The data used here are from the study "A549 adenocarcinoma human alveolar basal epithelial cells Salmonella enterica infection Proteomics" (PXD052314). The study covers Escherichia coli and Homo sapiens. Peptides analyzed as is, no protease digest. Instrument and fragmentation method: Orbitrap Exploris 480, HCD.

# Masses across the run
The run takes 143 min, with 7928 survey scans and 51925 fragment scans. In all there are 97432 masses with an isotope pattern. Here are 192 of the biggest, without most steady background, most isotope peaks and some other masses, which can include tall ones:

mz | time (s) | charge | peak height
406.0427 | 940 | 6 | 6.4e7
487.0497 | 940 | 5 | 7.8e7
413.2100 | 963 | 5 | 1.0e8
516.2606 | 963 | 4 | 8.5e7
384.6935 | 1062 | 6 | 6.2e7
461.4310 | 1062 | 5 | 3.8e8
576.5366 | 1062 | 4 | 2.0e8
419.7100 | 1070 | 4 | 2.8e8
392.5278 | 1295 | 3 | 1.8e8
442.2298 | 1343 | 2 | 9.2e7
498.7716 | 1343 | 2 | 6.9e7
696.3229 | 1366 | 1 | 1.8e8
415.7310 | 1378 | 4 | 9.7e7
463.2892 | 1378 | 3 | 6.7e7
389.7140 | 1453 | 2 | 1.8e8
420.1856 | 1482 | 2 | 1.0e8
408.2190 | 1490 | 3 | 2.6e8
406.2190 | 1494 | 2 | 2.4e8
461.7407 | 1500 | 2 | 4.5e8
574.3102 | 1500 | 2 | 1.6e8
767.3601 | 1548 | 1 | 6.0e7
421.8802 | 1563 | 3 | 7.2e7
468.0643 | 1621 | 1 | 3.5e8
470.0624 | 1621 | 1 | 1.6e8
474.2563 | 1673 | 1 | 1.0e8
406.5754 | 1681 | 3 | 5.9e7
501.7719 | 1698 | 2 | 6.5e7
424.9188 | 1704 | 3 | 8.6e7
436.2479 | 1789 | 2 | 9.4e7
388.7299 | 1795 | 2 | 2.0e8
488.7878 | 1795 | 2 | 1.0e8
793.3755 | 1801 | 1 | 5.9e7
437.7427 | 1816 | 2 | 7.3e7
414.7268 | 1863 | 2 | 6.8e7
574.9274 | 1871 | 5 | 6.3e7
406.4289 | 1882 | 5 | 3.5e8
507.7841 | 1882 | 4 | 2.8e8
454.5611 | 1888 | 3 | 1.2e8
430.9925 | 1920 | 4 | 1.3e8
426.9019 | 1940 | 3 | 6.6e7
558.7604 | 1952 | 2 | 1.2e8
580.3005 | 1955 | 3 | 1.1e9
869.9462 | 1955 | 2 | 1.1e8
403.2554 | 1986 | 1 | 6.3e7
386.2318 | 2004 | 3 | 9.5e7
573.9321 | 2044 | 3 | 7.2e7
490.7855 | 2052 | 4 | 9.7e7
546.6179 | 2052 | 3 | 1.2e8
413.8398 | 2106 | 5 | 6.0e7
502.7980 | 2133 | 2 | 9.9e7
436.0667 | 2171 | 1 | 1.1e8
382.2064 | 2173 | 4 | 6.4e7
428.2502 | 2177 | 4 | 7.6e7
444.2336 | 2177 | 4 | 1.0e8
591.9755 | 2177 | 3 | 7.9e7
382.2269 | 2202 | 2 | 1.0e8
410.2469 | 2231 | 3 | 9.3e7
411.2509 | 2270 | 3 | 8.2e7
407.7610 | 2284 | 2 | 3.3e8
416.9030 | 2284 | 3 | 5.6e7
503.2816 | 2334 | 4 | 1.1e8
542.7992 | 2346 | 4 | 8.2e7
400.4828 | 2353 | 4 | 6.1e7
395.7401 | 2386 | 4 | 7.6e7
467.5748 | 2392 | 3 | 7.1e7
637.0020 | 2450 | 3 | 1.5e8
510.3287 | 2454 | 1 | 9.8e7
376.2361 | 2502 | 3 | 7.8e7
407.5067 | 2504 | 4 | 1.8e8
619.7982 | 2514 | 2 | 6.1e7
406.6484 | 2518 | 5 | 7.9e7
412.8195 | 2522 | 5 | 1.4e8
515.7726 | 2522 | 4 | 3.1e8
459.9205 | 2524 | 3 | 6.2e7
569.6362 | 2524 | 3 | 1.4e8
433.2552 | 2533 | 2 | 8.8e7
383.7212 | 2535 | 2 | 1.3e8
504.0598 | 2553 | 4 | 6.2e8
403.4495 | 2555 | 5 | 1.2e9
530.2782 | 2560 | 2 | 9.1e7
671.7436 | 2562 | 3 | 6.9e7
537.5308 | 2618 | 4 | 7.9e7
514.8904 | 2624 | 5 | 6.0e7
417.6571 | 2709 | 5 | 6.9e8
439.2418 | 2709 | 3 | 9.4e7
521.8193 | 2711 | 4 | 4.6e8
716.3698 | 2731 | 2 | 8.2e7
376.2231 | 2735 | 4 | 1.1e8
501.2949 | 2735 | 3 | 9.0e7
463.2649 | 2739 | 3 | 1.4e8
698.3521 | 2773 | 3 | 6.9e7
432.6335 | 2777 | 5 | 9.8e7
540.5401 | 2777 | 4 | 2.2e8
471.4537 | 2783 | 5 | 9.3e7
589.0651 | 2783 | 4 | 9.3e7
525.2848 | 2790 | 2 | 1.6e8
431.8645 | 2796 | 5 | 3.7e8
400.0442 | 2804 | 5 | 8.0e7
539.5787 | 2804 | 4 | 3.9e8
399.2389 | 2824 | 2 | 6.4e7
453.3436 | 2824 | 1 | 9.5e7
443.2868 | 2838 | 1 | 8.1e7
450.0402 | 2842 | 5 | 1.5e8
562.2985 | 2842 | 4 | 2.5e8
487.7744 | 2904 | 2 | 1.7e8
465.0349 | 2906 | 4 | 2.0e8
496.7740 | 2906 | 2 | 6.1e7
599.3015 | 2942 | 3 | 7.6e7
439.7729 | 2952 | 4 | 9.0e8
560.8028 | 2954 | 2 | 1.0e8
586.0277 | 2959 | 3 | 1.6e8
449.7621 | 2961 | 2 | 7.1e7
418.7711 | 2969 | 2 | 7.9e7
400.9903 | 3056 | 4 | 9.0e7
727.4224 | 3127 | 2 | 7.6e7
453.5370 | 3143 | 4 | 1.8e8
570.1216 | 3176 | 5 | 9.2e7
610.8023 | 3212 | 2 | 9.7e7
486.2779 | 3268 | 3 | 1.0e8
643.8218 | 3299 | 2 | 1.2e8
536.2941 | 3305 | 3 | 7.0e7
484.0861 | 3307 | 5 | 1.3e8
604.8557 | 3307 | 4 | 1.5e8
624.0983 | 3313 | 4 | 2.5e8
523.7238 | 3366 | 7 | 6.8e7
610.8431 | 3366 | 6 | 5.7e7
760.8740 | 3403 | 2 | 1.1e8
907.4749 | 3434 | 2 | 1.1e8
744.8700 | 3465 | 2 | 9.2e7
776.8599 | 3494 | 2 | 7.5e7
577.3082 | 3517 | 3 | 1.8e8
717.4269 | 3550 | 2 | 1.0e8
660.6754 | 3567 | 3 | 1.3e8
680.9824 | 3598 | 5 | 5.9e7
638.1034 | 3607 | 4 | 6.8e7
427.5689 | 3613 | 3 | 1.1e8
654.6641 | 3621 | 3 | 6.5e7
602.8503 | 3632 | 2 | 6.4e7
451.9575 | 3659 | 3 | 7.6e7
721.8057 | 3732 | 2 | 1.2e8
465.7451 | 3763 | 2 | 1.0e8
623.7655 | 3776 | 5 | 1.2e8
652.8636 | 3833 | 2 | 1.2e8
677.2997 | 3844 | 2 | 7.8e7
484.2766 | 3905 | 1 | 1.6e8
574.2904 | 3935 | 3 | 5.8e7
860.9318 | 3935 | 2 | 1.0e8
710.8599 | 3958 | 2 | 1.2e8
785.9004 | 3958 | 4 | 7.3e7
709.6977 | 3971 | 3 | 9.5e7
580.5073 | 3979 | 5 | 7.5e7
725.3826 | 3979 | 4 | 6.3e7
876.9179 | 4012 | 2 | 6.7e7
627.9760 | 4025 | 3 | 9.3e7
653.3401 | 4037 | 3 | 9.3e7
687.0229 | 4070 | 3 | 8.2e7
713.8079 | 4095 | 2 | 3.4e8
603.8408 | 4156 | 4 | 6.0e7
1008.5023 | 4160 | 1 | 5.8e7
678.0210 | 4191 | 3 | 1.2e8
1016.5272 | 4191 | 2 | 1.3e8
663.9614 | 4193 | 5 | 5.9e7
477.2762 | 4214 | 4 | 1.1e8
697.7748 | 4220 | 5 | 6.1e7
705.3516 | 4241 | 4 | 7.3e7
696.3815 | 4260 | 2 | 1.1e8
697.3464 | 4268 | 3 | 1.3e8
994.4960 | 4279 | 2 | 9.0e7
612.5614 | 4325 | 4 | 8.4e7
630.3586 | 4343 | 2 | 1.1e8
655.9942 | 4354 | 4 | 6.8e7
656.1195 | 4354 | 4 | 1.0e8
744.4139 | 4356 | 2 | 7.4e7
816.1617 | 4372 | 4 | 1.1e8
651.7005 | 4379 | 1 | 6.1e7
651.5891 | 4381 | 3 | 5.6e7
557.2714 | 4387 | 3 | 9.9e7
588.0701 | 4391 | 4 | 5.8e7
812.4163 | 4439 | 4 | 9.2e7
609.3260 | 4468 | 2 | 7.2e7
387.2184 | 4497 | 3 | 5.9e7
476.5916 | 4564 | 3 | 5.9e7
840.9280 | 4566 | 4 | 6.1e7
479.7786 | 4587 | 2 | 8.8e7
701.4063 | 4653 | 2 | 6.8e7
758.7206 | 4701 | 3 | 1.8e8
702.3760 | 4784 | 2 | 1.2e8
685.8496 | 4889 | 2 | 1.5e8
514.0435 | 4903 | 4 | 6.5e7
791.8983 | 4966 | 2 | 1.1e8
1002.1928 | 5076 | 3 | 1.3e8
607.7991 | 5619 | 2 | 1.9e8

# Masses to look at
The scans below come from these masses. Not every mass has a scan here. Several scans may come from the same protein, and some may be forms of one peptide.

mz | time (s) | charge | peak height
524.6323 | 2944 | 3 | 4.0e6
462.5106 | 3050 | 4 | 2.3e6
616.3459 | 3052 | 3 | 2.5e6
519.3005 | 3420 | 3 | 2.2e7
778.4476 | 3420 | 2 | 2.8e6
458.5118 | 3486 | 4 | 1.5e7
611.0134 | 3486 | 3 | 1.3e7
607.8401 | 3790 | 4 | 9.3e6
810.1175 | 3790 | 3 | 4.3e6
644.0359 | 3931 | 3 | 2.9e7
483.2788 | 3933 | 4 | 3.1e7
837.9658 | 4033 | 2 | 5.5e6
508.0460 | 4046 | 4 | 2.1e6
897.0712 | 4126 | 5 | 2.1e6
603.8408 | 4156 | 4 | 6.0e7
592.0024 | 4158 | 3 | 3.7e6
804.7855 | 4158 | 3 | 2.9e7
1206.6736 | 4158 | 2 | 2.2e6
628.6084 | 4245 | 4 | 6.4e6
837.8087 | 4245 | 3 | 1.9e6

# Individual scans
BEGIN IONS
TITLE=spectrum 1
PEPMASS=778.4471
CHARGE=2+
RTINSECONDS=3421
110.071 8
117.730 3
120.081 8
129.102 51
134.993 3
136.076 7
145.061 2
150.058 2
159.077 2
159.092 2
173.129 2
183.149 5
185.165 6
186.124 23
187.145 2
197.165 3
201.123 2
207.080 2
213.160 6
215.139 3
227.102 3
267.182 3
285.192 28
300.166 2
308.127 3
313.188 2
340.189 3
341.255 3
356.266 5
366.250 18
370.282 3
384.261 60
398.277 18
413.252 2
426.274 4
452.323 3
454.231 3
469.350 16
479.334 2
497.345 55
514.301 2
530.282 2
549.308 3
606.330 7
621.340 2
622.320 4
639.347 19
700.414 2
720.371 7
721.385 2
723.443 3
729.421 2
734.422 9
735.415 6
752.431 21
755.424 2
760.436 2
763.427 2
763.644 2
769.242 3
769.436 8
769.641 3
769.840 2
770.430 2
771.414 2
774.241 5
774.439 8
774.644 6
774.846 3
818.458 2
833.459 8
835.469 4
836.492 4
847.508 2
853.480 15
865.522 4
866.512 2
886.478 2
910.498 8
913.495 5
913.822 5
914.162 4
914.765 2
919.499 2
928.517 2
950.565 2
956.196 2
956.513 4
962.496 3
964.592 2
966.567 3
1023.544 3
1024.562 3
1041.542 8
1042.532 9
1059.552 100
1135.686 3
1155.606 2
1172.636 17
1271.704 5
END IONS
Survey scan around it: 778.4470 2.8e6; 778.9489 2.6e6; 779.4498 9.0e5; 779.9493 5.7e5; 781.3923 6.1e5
Best candidate: VGKVIPELNGKLTGM
Certainty: weak, 50%
Also possible: VGKVLPELNGKLTGM [weak, 50%]
The sequence fits with Ile and with Leu.
Protein: Glyceraldehyde-3-phosphate dehydrogenase (GAPDH, P04406) (or a close relative)
Identified fragments (best match): y10 at 1059.552, b4 at 384.261, b5 at 497.345, a2 at 129.102, b3 at 285.192, int GK at 186.124, int PELNGK at 639.347, int GKVI at 398.277, b4-H2O at 366.250, y11 at 1172.636, a5 at 469.350, y10-NH3 at 1042.532, y10-H2O at 1041.542, prec-H2O^2+ at 769.436, y8 at 833.459, y6 at 606.330, y7 at 720.371, int VI at 213.160, int VI-CO at 185.165, a4 at 356.266, y12 at 1271.704, int PE at 227.102, int KVI at 341.255, y5 at 549.308, int PELN at 454.231, y9 at 962.496, b3-H2O at 267.182, int LT at 215.139, y3 at 308.127, int IPE at 340.189, b7 at 723.443, b11 at 1135.686, y10^2+ at 530.282, int LNGK at 413.252, b5-H2O at 479.334, y2 at 207.080, y11-NH3 at 1155.606, int LT-CO at 187.145, int TG at 159.077, y1 at 150.058, b9 at 950.565, int NGK at 300.166

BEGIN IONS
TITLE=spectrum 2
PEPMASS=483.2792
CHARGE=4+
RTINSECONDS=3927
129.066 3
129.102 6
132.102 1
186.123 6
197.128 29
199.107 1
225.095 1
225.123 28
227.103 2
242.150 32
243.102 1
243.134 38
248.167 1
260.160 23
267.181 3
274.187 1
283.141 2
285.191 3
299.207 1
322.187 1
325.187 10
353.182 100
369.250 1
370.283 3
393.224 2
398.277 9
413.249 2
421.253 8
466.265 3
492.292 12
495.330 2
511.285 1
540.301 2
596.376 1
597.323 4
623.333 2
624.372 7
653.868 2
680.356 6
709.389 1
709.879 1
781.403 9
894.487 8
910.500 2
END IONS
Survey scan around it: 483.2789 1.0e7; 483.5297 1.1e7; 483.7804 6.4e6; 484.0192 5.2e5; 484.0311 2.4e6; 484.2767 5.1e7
Best candidate: GKVIPELNGKLTGMAFRV
Certainty: weak, 50%
Also possible: GKVLPELNGKLTGMAFRV [weak, 50%]
The sequence fits with Ile and with Leu.
Protein: Glyceraldehyde-3-phosphate dehydrogenase (GAPDH, P04406) (or a close relative)
Identified fragments (best match): y4 at 492.292, y7 at 781.403, b4 at 398.277, y8 at 894.487, y3 at 421.253, b6 at 624.372, b2 at 186.123, y6 at 680.356, y11^2+ at 597.323, b3 at 285.191, a4 at 370.283, b3-H2O at 267.181, y5 at 623.333, b5 at 495.330, y10^2+ at 540.301, y12^2+ at 653.868, int LNGK at 413.249, y2 at 274.187, int GKL at 299.207, a6 at 596.376, b5^2+ at 248.167, y13-NH3^2+ at 709.879, y13-H2O^2+ at 709.389

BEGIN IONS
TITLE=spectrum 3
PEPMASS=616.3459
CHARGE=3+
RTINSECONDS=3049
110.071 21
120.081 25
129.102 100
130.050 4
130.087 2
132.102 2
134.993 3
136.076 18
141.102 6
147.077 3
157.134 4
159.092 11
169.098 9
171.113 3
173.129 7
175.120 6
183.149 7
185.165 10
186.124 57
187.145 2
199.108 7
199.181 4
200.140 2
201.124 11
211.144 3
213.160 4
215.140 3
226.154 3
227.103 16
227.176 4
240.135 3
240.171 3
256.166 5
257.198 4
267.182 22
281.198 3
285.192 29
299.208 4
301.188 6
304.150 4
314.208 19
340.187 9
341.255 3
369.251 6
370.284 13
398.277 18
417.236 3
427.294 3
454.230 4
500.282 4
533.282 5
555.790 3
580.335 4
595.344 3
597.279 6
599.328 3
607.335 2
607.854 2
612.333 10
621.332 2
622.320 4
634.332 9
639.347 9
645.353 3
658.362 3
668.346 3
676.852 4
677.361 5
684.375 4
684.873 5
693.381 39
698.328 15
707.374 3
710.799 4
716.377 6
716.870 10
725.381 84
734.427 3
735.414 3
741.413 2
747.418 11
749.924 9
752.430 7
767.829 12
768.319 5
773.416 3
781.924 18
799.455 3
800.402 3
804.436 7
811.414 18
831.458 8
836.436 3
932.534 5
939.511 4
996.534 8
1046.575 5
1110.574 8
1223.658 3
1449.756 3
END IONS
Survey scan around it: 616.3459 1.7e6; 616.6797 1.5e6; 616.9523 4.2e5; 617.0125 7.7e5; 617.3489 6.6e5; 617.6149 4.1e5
Best candidate: GKVIPELNGKLTGM[Oxidation]AFR
Certainty: weak, 50%
Also possible: GKVLPELNGKLTGM[Oxidation]AFR [weak, 50%]
The sequence fits with Ile and with Leu.
Protein: Glyceraldehyde-3-phosphate dehydrogenase (GAPDH, P04406) (or a close relative)
Identified fragments (best match): y13^2+ at 725.381, b2 at 186.124, y13-CH4SO^2+ at 693.381, b3 at 285.192, imm. F at 120.081, b3-H2O at 267.182, b4 at 398.277, y14^2+ at 781.924, y7 at 811.414, int PE at 227.103, y6 at 698.328, a4 at 370.284, y7-CH4SO at 747.418, int VI-CO at 185.165, y13-NH3^2+ at 716.870, y11^2+ at 612.333, y14-CH4SO^2+ at 749.924, b2-NH3 at 169.098, y6-CH4SO at 634.332, int IPE at 340.187, int PELNGK at 639.347, y15^2+ at 831.458, y10 at 1110.574, y9 at 996.534, int PE-CO at 199.108, int IP-CO at 183.149, y5 at 597.279, y1 at 175.120, y13-H2O^2+ at 716.377, y10-CH4SO at 1046.575, y9-CH4SO at 932.534, y5-CH4SO at 533.282, int GKL at 299.208, int PELN at 454.230, y12^2+ at 676.852, y11-CH4SO^2+ at 580.335, a3 at 257.198, y8 at 939.511, int VI at 213.160, y14-NH3^2+ at 773.416, int LT at 215.140, int KVI at 341.255, y11 at 1223.658, y13 at 1449.756, y15-CH4SO^2+ at 799.455, int IP at 211.144, y12-NH3^2+ at 668.346, y10^2+ at 555.790, int LT-CO at 187.145

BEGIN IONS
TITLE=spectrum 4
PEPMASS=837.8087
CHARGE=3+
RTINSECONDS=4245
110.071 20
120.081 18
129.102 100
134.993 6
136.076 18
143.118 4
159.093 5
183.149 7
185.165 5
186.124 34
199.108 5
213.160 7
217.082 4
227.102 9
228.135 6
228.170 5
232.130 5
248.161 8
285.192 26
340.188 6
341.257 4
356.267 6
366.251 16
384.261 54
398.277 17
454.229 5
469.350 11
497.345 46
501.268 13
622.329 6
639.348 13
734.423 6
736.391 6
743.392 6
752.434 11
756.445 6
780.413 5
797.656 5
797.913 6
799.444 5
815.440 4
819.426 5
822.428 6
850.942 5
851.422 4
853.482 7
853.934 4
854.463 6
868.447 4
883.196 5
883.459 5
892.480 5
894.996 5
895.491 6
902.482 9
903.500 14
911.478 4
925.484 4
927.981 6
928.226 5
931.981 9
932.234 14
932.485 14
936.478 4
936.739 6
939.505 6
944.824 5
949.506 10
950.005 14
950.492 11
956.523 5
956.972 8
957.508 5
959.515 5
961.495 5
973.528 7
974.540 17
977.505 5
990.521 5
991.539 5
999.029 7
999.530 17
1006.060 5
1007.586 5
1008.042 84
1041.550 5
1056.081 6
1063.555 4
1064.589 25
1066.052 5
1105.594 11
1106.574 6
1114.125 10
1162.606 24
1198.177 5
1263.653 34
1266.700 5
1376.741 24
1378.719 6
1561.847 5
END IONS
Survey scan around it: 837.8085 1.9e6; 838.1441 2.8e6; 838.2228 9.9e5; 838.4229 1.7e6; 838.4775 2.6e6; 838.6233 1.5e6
Best candidate: VGKVIPELNGKLTGMAFRVPTANV
Certainty: very strong, 99%
Protein: Glyceraldehyde-3-phosphate dehydrogenase (GAPDH, P04406)
Identified fragments: a2 at 129.102, y19^2+ at 1008.042, b4 at 384.261, b5 at 497.345, y12 at 1263.653, int GK at 186.124, b3 at 285.192, y20^2+ at 1064.589, y11 at 1162.606, y13 at 1376.741, imm. F at 120.081, y19-NH3^2+ at 999.530, int GKVI at 398.277, y9 at 974.540, b4-H2O at 366.251, y8 at 903.500, int PELNGK at 639.348, y5 at 501.268, y10 at 1105.594, a5 at 469.350, y21^2+ at 1114.125, int PE at 227.102, int VI at 213.160, y19-H2O^2+ at 999.029, y20-NH3^2+ at 1056.081, int IPE at 340.188, y7 at 756.445, y17^2+ 13C at 895.491, int LN at 228.135, a4 at 356.267, y9-H2O at 956.523, int VI-CO at 185.165, int PT at 199.108, y18^2+ at 959.515, y2 at 232.130, y23-NH3^2+ at 1198.177, int PELN at 454.229, y17^2+ at 894.996, int KV at 228.170, b10 at 1007.586, y15 at 1561.847, y9-NH3 at 957.508, int KVI at 341.257

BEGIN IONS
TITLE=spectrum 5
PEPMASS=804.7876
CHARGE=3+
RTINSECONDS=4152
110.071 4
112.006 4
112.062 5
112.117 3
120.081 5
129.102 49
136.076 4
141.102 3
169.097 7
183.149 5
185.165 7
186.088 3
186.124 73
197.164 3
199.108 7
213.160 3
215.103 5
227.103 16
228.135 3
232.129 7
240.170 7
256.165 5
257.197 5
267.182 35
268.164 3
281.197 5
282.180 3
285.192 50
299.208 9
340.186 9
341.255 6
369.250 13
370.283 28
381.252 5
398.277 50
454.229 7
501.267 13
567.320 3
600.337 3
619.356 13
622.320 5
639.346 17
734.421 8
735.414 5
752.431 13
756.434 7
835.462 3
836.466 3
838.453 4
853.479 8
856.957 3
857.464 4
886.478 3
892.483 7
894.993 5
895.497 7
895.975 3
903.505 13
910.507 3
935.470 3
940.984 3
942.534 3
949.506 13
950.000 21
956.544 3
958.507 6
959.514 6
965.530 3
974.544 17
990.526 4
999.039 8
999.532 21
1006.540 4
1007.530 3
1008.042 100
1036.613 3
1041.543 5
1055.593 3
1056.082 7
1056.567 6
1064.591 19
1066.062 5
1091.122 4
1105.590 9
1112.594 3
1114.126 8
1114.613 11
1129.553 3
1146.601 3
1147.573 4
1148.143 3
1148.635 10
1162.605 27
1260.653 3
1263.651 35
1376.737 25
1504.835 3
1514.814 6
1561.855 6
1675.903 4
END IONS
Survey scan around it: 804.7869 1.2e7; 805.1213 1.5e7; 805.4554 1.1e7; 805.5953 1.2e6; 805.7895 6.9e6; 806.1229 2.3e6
Against scan 4, the neutral mass is about 99.06 Da lighter. Shared peaks include scan 4's y12, y13, y15, y17^2+, y18^2+, y19^2+, y20^2+ and y21^2+. Moved by the same mass: that scan's b3 to 186.124 (b2 here), b4 to 285.192 (b3 here), b5 to 398.277 (b4 here).
Best candidate: GKVIPELNGKLTGMAFRVPTANV
Certainty: very strong, 99%
Protein: Glyceraldehyde-3-phosphate dehydrogenase (GAPDH, P04406)
Identified fragments: y19^2+ at 1008.042, b2 at 186.124, b4 at 398.277, b3 at 285.192, b3-H2O at 267.182, y12 at 1263.651, a4 at 370.283, y11 at 1162.605, y13 at 1376.737, y19-NH3^2+ at 999.532, y20^2+ at 1064.591, y9 at 974.544, int PELNGK at 639.346, int PE at 227.103, y5 at 501.267, y8 at 903.505, int IPE at 340.186, int GKL at 299.208, y10 at 1105.590, y19-H2O^2+ at 999.039, y21^2+ at 1114.126, y2 at 232.129, y7 at 756.434, int PT at 199.108, int VI-CO at 185.165, y17^2+ 13C at 895.497, b2-NH3 at 169.097, int PELN at 454.229, y18^2+ at 959.514, int KVI at 341.255, y15 at 1561.855, a3 at 257.197, y2-NH3 at 215.103, y17^2+ at 894.993, b4-NH3 at 381.252, imm. F at 120.081, b21^2+ at 1091.122, y16 at 1675.903, y16^2+ at 838.453, y6 at 600.337, b20^2+ at 1055.593, int VI at 213.160, b10 at 1036.613, b18^2+ at 956.544, y8-NH3 at 886.478, b22^2+ at 1148.143, b3-NH3 at 268.164, int AN at 186.088, y14 at 1504.835, int LN at 228.135

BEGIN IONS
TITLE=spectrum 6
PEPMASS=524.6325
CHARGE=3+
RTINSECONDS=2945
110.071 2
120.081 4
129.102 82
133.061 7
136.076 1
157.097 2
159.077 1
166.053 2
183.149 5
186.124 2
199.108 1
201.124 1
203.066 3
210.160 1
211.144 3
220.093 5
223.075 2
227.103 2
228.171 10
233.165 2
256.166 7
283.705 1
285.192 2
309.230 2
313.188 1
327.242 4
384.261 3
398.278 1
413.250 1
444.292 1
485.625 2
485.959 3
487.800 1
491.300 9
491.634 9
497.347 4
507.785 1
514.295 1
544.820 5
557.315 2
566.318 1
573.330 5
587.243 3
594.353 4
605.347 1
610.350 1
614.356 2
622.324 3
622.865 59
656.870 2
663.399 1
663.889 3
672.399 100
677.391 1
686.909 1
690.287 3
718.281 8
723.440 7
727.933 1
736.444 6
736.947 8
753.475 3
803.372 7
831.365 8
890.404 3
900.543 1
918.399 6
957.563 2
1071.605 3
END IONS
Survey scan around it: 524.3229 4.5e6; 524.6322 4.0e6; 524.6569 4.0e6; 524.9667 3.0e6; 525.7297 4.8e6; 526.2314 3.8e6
Best candidate: VGKVIPELNGKLTGM[Oxidation]
Certainty: weak, 50%
Also possible: VGKVLPELNGKLTGM[Oxidation] [weak, 50%]
The sequence fits with Ile and with Leu.
Protein: Glyceraldehyde-3-phosphate dehydrogenase (GAPDH, P04406) (or a close relative)
Identified fragments (best match): a2 at 129.102, b7 at 723.440, b5 at 497.347, y6 at 622.324, b4 at 384.261, b2 at 157.097, y1 at 166.053, b3 at 285.192, y2 at 223.075, y2-CH4SO at 159.077, int LNGK at 413.250, int GKVI at 398.278

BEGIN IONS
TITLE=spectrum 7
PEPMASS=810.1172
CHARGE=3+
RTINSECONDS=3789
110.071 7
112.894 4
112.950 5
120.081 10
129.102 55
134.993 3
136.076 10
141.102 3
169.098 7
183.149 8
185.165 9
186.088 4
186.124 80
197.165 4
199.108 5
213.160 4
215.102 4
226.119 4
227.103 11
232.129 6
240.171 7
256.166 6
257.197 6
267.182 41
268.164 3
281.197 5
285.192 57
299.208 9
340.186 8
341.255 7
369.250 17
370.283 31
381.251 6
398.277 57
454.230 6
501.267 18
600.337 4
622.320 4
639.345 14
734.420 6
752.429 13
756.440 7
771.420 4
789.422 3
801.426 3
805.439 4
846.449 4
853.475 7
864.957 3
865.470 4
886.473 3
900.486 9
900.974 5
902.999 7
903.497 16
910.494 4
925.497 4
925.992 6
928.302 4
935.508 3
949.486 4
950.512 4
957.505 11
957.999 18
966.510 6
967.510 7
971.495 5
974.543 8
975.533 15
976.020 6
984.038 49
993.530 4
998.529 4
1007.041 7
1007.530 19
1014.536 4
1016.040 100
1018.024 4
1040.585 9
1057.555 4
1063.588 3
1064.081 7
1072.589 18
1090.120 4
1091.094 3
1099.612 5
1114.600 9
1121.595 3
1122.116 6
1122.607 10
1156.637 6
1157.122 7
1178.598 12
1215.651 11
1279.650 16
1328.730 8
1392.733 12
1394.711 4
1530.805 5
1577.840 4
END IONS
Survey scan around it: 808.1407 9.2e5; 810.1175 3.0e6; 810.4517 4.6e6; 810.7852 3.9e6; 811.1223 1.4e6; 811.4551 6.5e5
Compared with scan 5, this peptide measures about 15.99 Da heavier. Shared peaks include that scan's b3, b4, y2, y5, y6, y7, y8 and y9. Moved by the same mass, divided by the ion's charge: scan 5's b20^2+ to 1063.588, y11 to 1178.598, y12 to 1279.650, y13 to 1392.733, y15 to 1577.840.
Best candidate: GKVIPELNGKLTGM[Oxidation]AFRVPTANV
Certainty: very strong, 99%
Protein: Glyceraldehyde-3-phosphate dehydrogenase (GAPDH, P04406)
Identified fragments: y19^2+ at 1016.040, b2 at 186.124, b4 at 398.277, b3 at 285.192, y19-CH4SO^2+ at 984.038, b3-H2O at 267.182, a4 at 370.283, y19-NH3^2+ at 1007.530, y20^2+ at 1072.589, y5 at 501.267, y12 at 1279.650, y8 at 903.497, int PELNGK at 639.345, y13 at 1392.733, y11 at 1178.598, int PE at 227.103, y9-NH3 at 957.505, y12-CH4SO at 1215.651, imm. F at 120.081, int VI-CO at 185.165, y20-CH4SO^2+ at 1040.585, int GKL at 299.208, y11-CH4SO at 1114.600, y13-CH4SO at 1328.730, int IPE at 340.186, y9 at 974.543, int KVI at 341.255, y17^2+ at 902.999, y18^2+ at 967.510, b20^2+ 13C at 1064.081, y19-H2O^2+ at 1007.041, b2-NH3 at 169.098, y7 at 756.440, y2 at 232.129, b4-NH3 at 381.251, int PELN at 454.230, y21^2+ at 1122.116, a3 at 257.197, int PT at 199.108, y2-NH3 at 215.102, int VI at 213.160, y16^2+ at 846.449, y6 at 600.337, y15 at 1577.840, int AN at 186.088, y21-CH4SO^2+ at 1090.120, y8-NH3 at 886.473, b20^2+ at 1063.588, y18-CH4SO^2+ at 935.508, y15^2+ at 789.422, b3-NH3 at 268.164

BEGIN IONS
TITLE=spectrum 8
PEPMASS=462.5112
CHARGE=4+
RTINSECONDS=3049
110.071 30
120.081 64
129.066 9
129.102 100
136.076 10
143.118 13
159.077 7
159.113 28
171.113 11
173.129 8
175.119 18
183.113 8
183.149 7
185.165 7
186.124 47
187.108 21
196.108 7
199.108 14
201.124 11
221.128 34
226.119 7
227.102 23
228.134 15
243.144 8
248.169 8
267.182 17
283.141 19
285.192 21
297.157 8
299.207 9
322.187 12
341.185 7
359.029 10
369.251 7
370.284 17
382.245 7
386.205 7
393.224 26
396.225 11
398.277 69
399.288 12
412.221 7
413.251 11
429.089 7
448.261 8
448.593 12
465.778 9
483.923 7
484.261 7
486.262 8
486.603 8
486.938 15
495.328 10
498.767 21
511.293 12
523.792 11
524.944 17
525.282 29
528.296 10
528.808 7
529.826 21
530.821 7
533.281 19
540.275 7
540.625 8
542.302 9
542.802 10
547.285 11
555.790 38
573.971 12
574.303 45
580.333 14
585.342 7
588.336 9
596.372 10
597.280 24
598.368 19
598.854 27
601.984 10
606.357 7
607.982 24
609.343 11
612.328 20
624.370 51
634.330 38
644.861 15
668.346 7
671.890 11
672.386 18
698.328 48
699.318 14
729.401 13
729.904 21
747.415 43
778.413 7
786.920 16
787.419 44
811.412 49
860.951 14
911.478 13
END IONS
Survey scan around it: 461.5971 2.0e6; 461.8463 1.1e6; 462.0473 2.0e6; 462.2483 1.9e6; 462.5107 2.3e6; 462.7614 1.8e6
Best candidate: GKVIPELNGKLTGM[Oxidation]AFR
Certainty: weak, 50%
Also possible: GKVLPELNGKLTGM[Oxidation]AFR [weak, 50%]
The sequence fits with Ile and with Leu.
Protein: Glyceraldehyde-3-phosphate dehydrogenase (GAPDH, P04406) (or a close relative)
Identified fragments (best match): b4 at 398.277, imm. F at 120.081, b6 at 624.370, y7 at 811.412, y6 at 698.328, b2 at 186.124, y7-CH4SO at 747.415, y10^2+ at 555.790, y6-CH4SO at 634.330, y3 at 393.224, y5 at 597.280, y9^2+ at 498.767, b3 at 285.192, y11^2+ at 612.328, y5-CH4SO at 533.281, y1 at 175.119, b3-H2O at 267.182, a4 at 370.284, y11-CH4SO^2+ at 580.333, y2 at 322.187, int LNGK at 413.251, y10-CH4SO^2+ at 523.792, b5 at 495.328, a6 at 596.372, int GKL at 299.207, b5^2+ at 248.169, b6-H2O at 606.357, y13^3+ 13C at 484.261, y13^3+ at 483.923, y12-NH3^2+ at 668.346

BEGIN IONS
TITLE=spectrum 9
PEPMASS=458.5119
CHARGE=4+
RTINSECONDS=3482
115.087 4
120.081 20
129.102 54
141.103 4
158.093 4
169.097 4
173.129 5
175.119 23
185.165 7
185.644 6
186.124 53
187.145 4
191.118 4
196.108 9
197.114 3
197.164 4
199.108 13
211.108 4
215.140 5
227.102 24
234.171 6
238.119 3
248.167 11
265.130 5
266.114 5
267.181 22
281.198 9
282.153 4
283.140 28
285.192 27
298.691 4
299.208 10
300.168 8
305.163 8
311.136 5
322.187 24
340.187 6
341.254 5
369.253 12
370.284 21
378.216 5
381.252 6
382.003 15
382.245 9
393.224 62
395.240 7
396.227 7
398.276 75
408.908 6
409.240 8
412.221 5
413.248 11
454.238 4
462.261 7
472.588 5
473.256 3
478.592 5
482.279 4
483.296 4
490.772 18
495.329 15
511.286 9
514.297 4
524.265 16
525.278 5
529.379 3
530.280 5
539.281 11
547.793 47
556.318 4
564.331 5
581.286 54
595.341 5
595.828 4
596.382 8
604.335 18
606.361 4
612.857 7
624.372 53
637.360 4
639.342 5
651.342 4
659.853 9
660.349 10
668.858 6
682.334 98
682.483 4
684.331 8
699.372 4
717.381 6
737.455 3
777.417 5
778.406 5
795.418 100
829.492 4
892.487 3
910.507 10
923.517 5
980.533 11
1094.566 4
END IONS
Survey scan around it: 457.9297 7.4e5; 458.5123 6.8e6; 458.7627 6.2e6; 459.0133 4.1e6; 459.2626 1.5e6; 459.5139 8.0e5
Best candidate: GKVIPELNGKLTGMAFR
Certainty: weak, 50%
Also possible: GKVLPELNGKLTGMAFR [weak, 50%]
The sequence fits with Ile and with Leu.
Protein: Glyceraldehyde-3-phosphate dehydrogenase (GAPDH, P04406) (or a close relative)
Identified fragments (best match): y7 at 795.418, y6 at 682.334, b4 at 398.276, y3 at 393.224, y5 at 581.286, b2 at 186.124, b6 at 624.372, y10^2+ at 547.793, b3 at 285.192, y2 at 322.187, int PE at 227.102, y1 at 175.119, b3-H2O at 267.181, a4 at 370.284, imm. F at 120.081, y11^2+ at 604.335, y9^2+ at 490.772, y4 at 524.265, b5 at 495.329, int PE-CO at 199.108, y10-NH3^2+ at 539.281, y9 at 980.533, int LNGK at 413.248, b5^2+ at 248.167, y12-H2O^2+ 13C at 660.349, int GKL at 299.208, y12-H2O^2+ at 659.853, int NGK at 300.168, y2-NH3 at 305.163, y8^2+ at 462.261, y12^2+ at 668.858, y13^2+ at 717.381, int IPE at 340.187, b4-NH3 at 381.252, y13^3+ at 478.592, y8 at 923.517, int KVI at 341.254, int PELNGK at 639.342, int LT at 215.140, b6-H2O at 606.361, y1-NH3 at 158.093, b2-NH3 at 169.097, int LT-CO at 187.145, b7 at 737.455, y3^2+ at 197.114

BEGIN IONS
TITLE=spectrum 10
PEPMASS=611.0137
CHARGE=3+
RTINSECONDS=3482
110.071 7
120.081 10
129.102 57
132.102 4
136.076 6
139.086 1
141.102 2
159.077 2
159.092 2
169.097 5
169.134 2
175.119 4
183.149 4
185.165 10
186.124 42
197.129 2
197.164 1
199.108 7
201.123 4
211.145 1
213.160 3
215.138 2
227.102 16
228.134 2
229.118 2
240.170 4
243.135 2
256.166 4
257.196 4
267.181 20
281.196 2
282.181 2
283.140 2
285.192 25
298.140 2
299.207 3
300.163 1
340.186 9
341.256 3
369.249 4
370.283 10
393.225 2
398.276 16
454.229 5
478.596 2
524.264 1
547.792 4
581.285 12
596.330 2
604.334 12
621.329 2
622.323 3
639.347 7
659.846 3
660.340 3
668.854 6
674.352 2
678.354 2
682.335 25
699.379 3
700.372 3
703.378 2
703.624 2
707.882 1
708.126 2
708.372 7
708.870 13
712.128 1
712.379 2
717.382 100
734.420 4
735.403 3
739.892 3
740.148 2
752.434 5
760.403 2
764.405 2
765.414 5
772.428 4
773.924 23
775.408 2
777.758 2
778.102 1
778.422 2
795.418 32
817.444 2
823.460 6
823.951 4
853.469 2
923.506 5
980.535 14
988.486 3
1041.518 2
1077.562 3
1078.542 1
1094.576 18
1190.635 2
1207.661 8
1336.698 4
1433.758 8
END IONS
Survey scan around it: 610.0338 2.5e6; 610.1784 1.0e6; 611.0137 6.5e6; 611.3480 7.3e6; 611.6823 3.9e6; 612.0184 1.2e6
Best candidate: GKVIPELNGKLTGMAFR
Certainty: weak, 50%
Also possible: GKVLPELNGKLTGMAFR [weak, 50%]
The sequence fits with Ile and with Leu.
Protein: Glyceraldehyde-3-phosphate dehydrogenase (GAPDH, P04406) (or a close relative)
Identified fragments (best match): y13^2+ at 717.382, b2 at 186.124, y7 at 795.418, y6 at 682.335, b3 at 285.192, y14^2+ at 773.924, b3-H2O at 267.181, y10 at 1094.576, b4 at 398.276, int PE at 227.102, y9 at 980.535, y13-NH3^2+ at 708.870, y11^2+ at 604.334, y5 at 581.285, a4 at 370.283, int VI-CO at 185.165, imm. F at 120.081, int IPE at 340.186, y11 at 1207.661, y13 at 1433.758, int PELNGK at 639.347, y13-H2O^2+ at 708.372, int PE-CO at 199.108, y12^2+ at 668.854, y15^2+ at 823.460, b2-NH3 at 169.097, y8 at 923.506, int PELN at 454.229, y14-NH3^2+ at 765.414, int IP-CO at 183.149, y1 at 175.119, y10^2+ at 547.792, y12 at 1336.698, a3 at 257.196, y12-NH3^2+ at 660.340, int VI at 213.160, int GKL at 299.207, int KVI at 341.256, y12-H2O^2+ at 659.846, int EL at 243.135, y3 at 393.225, y11-NH3 at 1190.635, int LT at 215.138, int LN at 228.134, int LT-H2O at 197.129, int TG at 159.077, y4 at 524.264, int IP at 211.145

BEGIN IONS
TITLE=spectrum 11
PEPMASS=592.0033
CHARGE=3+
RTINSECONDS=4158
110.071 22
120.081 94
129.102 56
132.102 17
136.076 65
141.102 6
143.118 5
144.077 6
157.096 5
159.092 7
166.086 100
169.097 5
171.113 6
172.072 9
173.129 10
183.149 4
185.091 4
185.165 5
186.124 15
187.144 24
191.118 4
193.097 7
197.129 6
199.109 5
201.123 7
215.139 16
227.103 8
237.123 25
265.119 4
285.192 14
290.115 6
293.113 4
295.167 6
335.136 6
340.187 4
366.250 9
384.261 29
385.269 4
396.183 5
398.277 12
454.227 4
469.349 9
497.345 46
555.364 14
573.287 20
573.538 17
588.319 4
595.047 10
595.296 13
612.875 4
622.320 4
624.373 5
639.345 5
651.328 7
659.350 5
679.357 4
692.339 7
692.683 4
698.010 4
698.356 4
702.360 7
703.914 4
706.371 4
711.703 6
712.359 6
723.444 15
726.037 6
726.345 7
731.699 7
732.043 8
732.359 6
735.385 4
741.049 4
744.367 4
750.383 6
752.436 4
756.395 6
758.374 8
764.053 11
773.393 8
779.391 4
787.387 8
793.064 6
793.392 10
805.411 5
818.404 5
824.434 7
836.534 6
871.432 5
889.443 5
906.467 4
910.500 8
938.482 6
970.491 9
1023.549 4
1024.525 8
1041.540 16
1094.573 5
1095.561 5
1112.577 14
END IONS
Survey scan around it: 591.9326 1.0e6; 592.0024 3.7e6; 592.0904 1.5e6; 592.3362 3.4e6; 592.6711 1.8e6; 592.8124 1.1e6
Best candidate: VGKVIPELNGKLTGMAF
Certainty: weak, 50%
Also possible: VGKVLPELNGKLTGMAF [weak, 50%]
The sequence fits with Ile and with Leu.
Protein: Glyceraldehyde-3-phosphate dehydrogenase (GAPDH, P04406) (or a close relative)
Identified fragments (best match): y1 at 166.086, imm. F at 120.081, a2 at 129.102, b5 at 497.345, b4 at 384.261, y2 at 237.123, b7 at 723.444, b3 at 285.192, int GKVI at 398.277, a5 at 469.349, b4-H2O at 366.250, y8 at 824.434, int TGM at 290.115, y9 at 938.482, y7-NH3 at 750.383, int PELNGK at 639.345, b2 at 157.096, int PELN at 454.227, int IPE at 340.187

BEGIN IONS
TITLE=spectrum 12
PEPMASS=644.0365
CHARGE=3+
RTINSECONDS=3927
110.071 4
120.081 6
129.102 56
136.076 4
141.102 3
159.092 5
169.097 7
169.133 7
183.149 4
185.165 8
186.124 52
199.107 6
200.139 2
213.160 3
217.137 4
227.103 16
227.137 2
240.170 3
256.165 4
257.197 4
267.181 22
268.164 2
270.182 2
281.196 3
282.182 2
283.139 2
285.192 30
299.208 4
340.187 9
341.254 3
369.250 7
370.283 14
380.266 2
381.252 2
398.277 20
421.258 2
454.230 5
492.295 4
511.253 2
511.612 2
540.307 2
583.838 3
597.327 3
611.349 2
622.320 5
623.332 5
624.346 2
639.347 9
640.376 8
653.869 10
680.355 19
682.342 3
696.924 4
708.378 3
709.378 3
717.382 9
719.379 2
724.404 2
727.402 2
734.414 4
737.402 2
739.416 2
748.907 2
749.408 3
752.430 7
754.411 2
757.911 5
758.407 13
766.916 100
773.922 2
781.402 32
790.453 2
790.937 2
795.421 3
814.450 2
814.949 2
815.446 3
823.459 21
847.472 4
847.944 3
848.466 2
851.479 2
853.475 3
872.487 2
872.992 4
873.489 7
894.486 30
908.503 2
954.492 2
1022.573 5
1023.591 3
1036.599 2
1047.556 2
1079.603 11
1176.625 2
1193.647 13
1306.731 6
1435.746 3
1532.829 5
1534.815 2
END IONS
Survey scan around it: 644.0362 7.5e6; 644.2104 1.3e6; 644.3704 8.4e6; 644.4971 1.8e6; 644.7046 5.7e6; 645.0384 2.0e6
Best candidate: GKVIPELNGKLTGMAFRV
Certainty: weak, 50%
Also possible: GKVLPELNGKLTGMAFRV [weak, 50%]
The sequence fits with Ile and with Leu.
Protein: Glyceraldehyde-3-phosphate dehydrogenase (GAPDH, P04406) (or a close relative)
Identified fragments (best match): y14^2+ at 766.916, b2 at 186.124, y7 at 781.402, b3 at 285.192, y8 at 894.486, b3-H2O at 267.181, y15^2+ at 823.459, b4 at 398.277, y6 at 680.355, int PE at 227.103, a4 at 370.283, y14-NH3^2+ at 758.407, y11 at 1193.647, y10 at 1079.603, y12^2+ at 653.869, int PELNGK at 639.347, int IPE at 340.187, int VI-CO at 185.165, b2-NH3 at 169.097, y16^2+ 13C at 873.489, imm. F at 120.081, y12 at 1306.731, int PE-CO at 199.107, y14 at 1532.829, int PELN at 454.230, y9 at 1022.573, y14-H2O^2+ at 757.911, y5 at 623.332, int GKL at 299.208, y4 at 492.295, a3 at 257.197, y16^2+ at 872.992, int KVI at 341.254, int VI at 213.160, y15-NH3^2+ 13C at 815.446, y13-H2O^2+ at 709.378, y11^2+ at 597.327, y3 at 421.258, y15-NH3^2+ at 814.949, b4-NH3 at 381.252, y11-NH3 at 1176.625, b3-NH3 at 268.164, int PELNG at 511.253, y10^2+ at 540.307, y15-H2O^2+ at 814.450, b4-H2O at 380.266

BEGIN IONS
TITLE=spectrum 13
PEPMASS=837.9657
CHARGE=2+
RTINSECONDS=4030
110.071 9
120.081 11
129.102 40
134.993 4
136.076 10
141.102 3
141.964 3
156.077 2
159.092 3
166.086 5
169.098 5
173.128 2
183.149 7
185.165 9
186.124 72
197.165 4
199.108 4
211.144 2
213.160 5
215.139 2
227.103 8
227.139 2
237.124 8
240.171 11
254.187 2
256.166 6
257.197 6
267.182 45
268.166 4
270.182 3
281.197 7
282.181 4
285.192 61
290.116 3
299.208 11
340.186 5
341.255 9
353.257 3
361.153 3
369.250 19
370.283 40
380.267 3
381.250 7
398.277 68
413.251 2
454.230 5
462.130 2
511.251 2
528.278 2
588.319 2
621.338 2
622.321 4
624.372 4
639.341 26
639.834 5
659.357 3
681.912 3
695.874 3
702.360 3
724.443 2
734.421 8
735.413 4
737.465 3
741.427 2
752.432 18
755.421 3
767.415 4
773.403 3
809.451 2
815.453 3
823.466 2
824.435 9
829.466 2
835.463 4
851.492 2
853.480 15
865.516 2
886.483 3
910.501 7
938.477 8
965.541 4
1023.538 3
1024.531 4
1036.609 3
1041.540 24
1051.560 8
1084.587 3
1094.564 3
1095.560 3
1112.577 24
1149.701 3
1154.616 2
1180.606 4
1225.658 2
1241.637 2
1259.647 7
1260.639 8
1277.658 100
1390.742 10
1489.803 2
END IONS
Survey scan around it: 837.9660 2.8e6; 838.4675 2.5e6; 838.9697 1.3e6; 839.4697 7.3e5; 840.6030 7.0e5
Best candidate: GKVIPELNGKLTGMAF
Certainty: weak, 50%
Also possible: GKVLPELNGKLTGMAF [weak, 50%]
The sequence fits with Ile and with Leu.
Protein: Glyceraldehyde-3-phosphate dehydrogenase (GAPDH, P04406) (or a close relative)
Identified fragments (best match): y12 at 1277.658, b2 at 186.124, b4 at 398.277, b3 at 285.192, b3-H2O at 267.182, a4 at 370.283, int GKL at 299.208, imm. F at 120.081, y13 at 1390.742, y8 at 824.435, int KVI at 341.255, int VI-CO at 185.165, y10 at 1051.560, y9 at 938.477, y12-NH3 at 1260.639, y2 at 237.124, int PE at 227.103, y12-H2O at 1259.647, int IP-CO at 183.149, b4-NH3 at 381.250, a3 at 257.197, b2-NH3 at 169.098, y1 at 166.086, int VI at 213.160, int PELN at 454.230, int IPE at 340.186, b6 at 624.372, int PE-CO at 199.108, b3-NH3 at 268.166, y11 at 1180.606, y7 at 767.415, y13^2+ at 695.874, b4-H2O at 380.267, b10 at 1036.609, b15^2+ at 755.421, int TGMA at 361.153, int TGM at 290.116, b11 at 1149.701, y14 at 1489.803, int LNGK at 413.251, y15^2+ at 809.451, int PELNG at 511.251, int LT at 215.139, b8 at 851.492, int IP at 211.144

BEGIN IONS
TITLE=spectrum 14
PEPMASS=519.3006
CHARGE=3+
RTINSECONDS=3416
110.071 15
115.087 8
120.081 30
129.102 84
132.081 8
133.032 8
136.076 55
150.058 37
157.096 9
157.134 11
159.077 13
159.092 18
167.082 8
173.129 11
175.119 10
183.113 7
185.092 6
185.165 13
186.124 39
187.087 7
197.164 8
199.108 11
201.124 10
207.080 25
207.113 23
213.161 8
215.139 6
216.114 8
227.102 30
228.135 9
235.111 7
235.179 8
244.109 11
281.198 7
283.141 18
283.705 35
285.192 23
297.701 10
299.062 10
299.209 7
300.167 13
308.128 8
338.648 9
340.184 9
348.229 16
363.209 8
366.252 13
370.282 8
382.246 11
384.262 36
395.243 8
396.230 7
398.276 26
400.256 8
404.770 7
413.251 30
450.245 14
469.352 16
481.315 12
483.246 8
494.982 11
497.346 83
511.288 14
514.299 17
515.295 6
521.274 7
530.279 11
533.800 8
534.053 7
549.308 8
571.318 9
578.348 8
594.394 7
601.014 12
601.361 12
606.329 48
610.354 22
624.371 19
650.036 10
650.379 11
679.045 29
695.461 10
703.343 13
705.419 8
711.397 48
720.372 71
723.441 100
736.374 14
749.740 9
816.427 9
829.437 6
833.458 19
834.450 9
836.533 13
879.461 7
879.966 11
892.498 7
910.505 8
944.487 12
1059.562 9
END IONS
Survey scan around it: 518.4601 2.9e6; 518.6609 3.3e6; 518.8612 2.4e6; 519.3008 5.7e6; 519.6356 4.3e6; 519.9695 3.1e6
Best candidate: VGKVIPELNGKLTGM
Certainty: weak, 50%
Also possible: VGKVLPELNGKLTGM [weak, 50%]
The sequence fits with Ile and with Leu.
Protein: Glyceraldehyde-3-phosphate dehydrogenase (GAPDH, P04406) (or a close relative)
Identified fragments (best match): b7 at 723.441, a2 at 129.102, b5 at 497.346, y7 at 720.372, y6 at 606.329, y1 at 150.058, b4 at 384.262, int LNGK at 413.251, int GKVI at 398.276, y2 at 207.080, b3 at 285.192, y8 at 833.458, a5 at 469.352, y7-NH3 at 703.343, b4-H2O at 366.252, b8 at 836.533, int NGK at 300.167, y9-H2O at 944.487, y10^2+ at 530.279, b6^2+ at 297.701, y8-NH3 at 816.427, b2 at 157.096, y5 at 549.308, y3 at 308.128, int GKLT at 400.256, int GKL at 299.209, b6 at 594.394, y10-H2O^2+ at 521.274

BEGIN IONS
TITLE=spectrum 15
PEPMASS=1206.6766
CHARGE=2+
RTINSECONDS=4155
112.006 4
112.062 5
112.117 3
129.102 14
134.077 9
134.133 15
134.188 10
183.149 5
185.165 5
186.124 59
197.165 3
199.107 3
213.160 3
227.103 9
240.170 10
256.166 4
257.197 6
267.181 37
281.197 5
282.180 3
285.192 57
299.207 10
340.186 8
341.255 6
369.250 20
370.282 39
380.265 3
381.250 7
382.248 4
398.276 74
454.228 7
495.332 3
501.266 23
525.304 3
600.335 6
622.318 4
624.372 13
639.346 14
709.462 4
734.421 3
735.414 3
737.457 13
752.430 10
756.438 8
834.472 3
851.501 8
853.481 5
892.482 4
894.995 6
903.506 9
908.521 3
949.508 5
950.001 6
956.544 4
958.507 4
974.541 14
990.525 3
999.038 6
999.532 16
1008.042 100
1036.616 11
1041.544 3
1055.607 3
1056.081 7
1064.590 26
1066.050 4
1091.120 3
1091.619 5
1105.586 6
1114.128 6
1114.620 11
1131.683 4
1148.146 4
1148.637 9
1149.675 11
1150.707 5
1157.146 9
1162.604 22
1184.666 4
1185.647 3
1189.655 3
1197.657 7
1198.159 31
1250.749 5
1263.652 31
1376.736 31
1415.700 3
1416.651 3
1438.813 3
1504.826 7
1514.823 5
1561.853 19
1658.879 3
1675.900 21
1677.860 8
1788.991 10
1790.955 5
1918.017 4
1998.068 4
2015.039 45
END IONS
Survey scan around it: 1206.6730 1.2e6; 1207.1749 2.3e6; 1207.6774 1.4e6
Same neutral mass as scan 5, at another charge and at about the same time. Recurring here: scan 5's y13, y14, y15, y16, y17^2+, y19^2+, y20^2+ and y21^2+.
Best candidate: GKVIPELNGKLTGMAFRVPTANV
Certainty: very strong, 99%
Protein: Glyceraldehyde-3-phosphate dehydrogenase (GAPDH, P04406)
Identified fragments: y19^2+ at 1008.042, b4 at 398.276, b2 at 186.124, b3 at 285.192, a4 at 370.282, b3-H2O at 267.181, y13 at 1376.736, prec-NH3^2+ at 1198.159, y12 at 1263.652, y20^2+ at 1064.590, y5 at 501.266, y11 at 1162.604, y16 at 1675.900, y15 at 1561.853, y19-NH3^2+ at 999.532, int PELNGK at 639.346, y9 at 974.541, b7 at 737.457, b6 at 624.372, y21^2+ 13C at 1114.620, b10 at 1036.616, int GKL at 299.207, y17 at 1788.991, y8 at 903.506, int PE at 227.103, int IPE at 340.186, b8 at 851.501, y7 at 756.438, int PELN at 454.228, b4-NH3 at 381.250, y14 at 1504.826, y20-NH3^2+ at 1056.081, int KVI at 341.255, y21^2+ at 1114.128, y10 at 1105.586, a3 at 257.197, y6 at 600.335, y19-H2O^2+ at 999.038, y17^2+ at 894.995, b12 at 1250.749, int VI-CO at 185.165, b21^2+ 13C at 1091.619, b22^2+ at 1148.146, y19-NH3 at 1998.068, b18^2+ at 956.544, y18 at 1918.017, b11-H2O at 1131.683, a7 at 709.462, int VI at 213.160, b4-H2O at 380.265, int PT at 199.107, b20^2+ at 1055.607, b8-NH3 at 834.472, b5 at 495.332, b14 at 1438.813, b21^2+ at 1091.120, b9 at 908.521, y16-NH3 at 1658.879

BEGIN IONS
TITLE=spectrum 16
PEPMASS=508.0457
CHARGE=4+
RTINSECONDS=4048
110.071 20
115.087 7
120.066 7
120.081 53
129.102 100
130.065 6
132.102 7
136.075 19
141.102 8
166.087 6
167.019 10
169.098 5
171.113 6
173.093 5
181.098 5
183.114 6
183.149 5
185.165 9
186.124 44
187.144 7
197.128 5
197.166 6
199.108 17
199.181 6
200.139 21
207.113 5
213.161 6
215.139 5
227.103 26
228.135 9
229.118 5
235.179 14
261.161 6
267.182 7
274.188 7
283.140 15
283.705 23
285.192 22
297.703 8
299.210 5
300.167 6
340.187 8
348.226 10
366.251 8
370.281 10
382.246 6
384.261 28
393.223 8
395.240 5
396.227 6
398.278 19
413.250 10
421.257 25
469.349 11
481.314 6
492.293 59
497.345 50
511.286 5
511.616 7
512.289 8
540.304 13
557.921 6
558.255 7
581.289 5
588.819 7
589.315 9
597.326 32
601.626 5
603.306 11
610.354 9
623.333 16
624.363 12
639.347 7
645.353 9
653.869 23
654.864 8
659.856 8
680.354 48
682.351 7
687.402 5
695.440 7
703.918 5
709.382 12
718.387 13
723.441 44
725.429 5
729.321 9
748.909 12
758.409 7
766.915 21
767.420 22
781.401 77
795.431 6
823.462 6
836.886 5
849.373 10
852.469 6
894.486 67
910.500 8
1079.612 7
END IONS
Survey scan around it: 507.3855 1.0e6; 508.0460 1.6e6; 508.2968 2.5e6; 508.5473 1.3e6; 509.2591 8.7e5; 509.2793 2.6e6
Best candidate: VGKVIPELNGKLTGMAFRV
Certainty: weak, 50%
Also possible: VGKVLPELNGKLTGMAFRV [weak, 50%]
The sequence fits with Ile and with Leu.
Protein: Glyceraldehyde-3-phosphate dehydrogenase (GAPDH, P04406) (or a close relative)
Identified fragments (best match): a2 at 129.102, y7 at 781.401, y8 at 894.486, y4 at 492.293, imm. F at 120.081, b5 at 497.345, y6 at 680.354, b7 at 723.441, int GK at 186.124, y11^2+ at 597.326, b4 at 384.261, int PE at 227.103, y3 at 421.257, y12^2+ at 653.869, y14^2+ 13C at 767.420, b3 at 285.192, y14^2+ at 766.915, int LN-CO at 200.139, int GKVI at 398.278, int PE-CO at 199.108, y5 at 623.333, y10^2+ at 540.304, y13^2+ at 718.387, y13-H2O^2+ at 709.382, a5 at 469.349, int LNGK at 413.250, int VI-CO at 185.165, y11-NH3^2+ 13C at 589.315, int LN at 228.135, y12-NH3^2+ at 645.353, b4-H2O at 366.251, int IPE at 340.187, b6^2+ at 297.703, int LT-CO at 187.144, y2 at 274.188, a7 at 695.440, b3-H2O at 267.182, y10 at 1079.612, int PELNGK at 639.347, y14-NH3^2+ at 758.409, y11-NH3^2+ at 588.819, y14^3+ at 511.616, int NGK at 300.167, y15^2+ at 823.462, int VI at 213.161, int LT at 215.139, int LT-H2O at 197.128, int GKL at 299.210, b14^2+ at 703.918

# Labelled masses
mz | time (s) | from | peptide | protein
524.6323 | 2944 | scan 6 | VGKVIPELNGKLTGM[Oxidation] (I or L uncertain) | GAPDH (or a close relative)
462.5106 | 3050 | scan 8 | GKVIPELNGKLTGM[Oxidation]AFR (I or L uncertain) | GAPDH (or a close relative)
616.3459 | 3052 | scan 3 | GKVIPELNGKLTGM[Oxidation]AFR (I or L uncertain) | GAPDH (or a close relative)
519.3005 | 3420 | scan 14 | VGKVIPELNGKLTGM (I or L uncertain) | GAPDH (or a close relative)
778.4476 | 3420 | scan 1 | VGKVIPELNGKLTGM (I or L uncertain) | GAPDH (or a close relative)
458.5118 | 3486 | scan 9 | GKVIPELNGKLTGMAFR (I or L uncertain) | GAPDH (or a close relative)
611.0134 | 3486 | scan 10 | GKVIPELNGKLTGMAFR (I or L uncertain) | GAPDH (or a close relative)
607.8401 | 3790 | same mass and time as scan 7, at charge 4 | GKVIPELNGKLTGM[Oxidation]AFRVPTANV | GAPDH
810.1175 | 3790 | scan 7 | GKVIPELNGKLTGM[Oxidation]AFRVPTANV | GAPDH
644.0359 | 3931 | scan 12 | GKVIPELNGKLTGMAFRV (I or L uncertain) | GAPDH (or a close relative)
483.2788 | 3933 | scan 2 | GKVIPELNGKLTGMAFRV (I or L uncertain) | GAPDH (or a close relative)
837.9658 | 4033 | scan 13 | GKVIPELNGKLTGMAF (I or L uncertain) | GAPDH (or a close relative)
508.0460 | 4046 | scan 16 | VGKVIPELNGKLTGMAFRV (I or L uncertain) | GAPDH (or a close relative)
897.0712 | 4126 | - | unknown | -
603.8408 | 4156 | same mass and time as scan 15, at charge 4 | GKVIPELNGKLTGMAFRVPTANV | GAPDH
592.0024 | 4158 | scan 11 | VGKVIPELNGKLTGMAF (I or L uncertain) | GAPDH (or a close relative)
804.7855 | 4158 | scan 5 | GKVIPELNGKLTGMAFRVPTANV | GAPDH
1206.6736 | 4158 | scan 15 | GKVIPELNGKLTGMAFRVPTANV | GAPDH
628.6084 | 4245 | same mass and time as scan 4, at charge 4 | VGKVIPELNGKLTGMAFRVPTANV | GAPDH
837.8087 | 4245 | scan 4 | VGKVIPELNGKLTGMAFRVPTANV | GAPDH

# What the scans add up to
- Scans 1, 2, 3, 4, 5, 6, 7, 8, 9, 10, 11, 12, 13, 14, 15 and 16: 8 peptides of Glyceraldehyde-3-phosphate dehydrogenase (GAPDH, P04406). These scans cover residues 217-240 of its 335 residues. 6 of the peptides could also come from a close relative.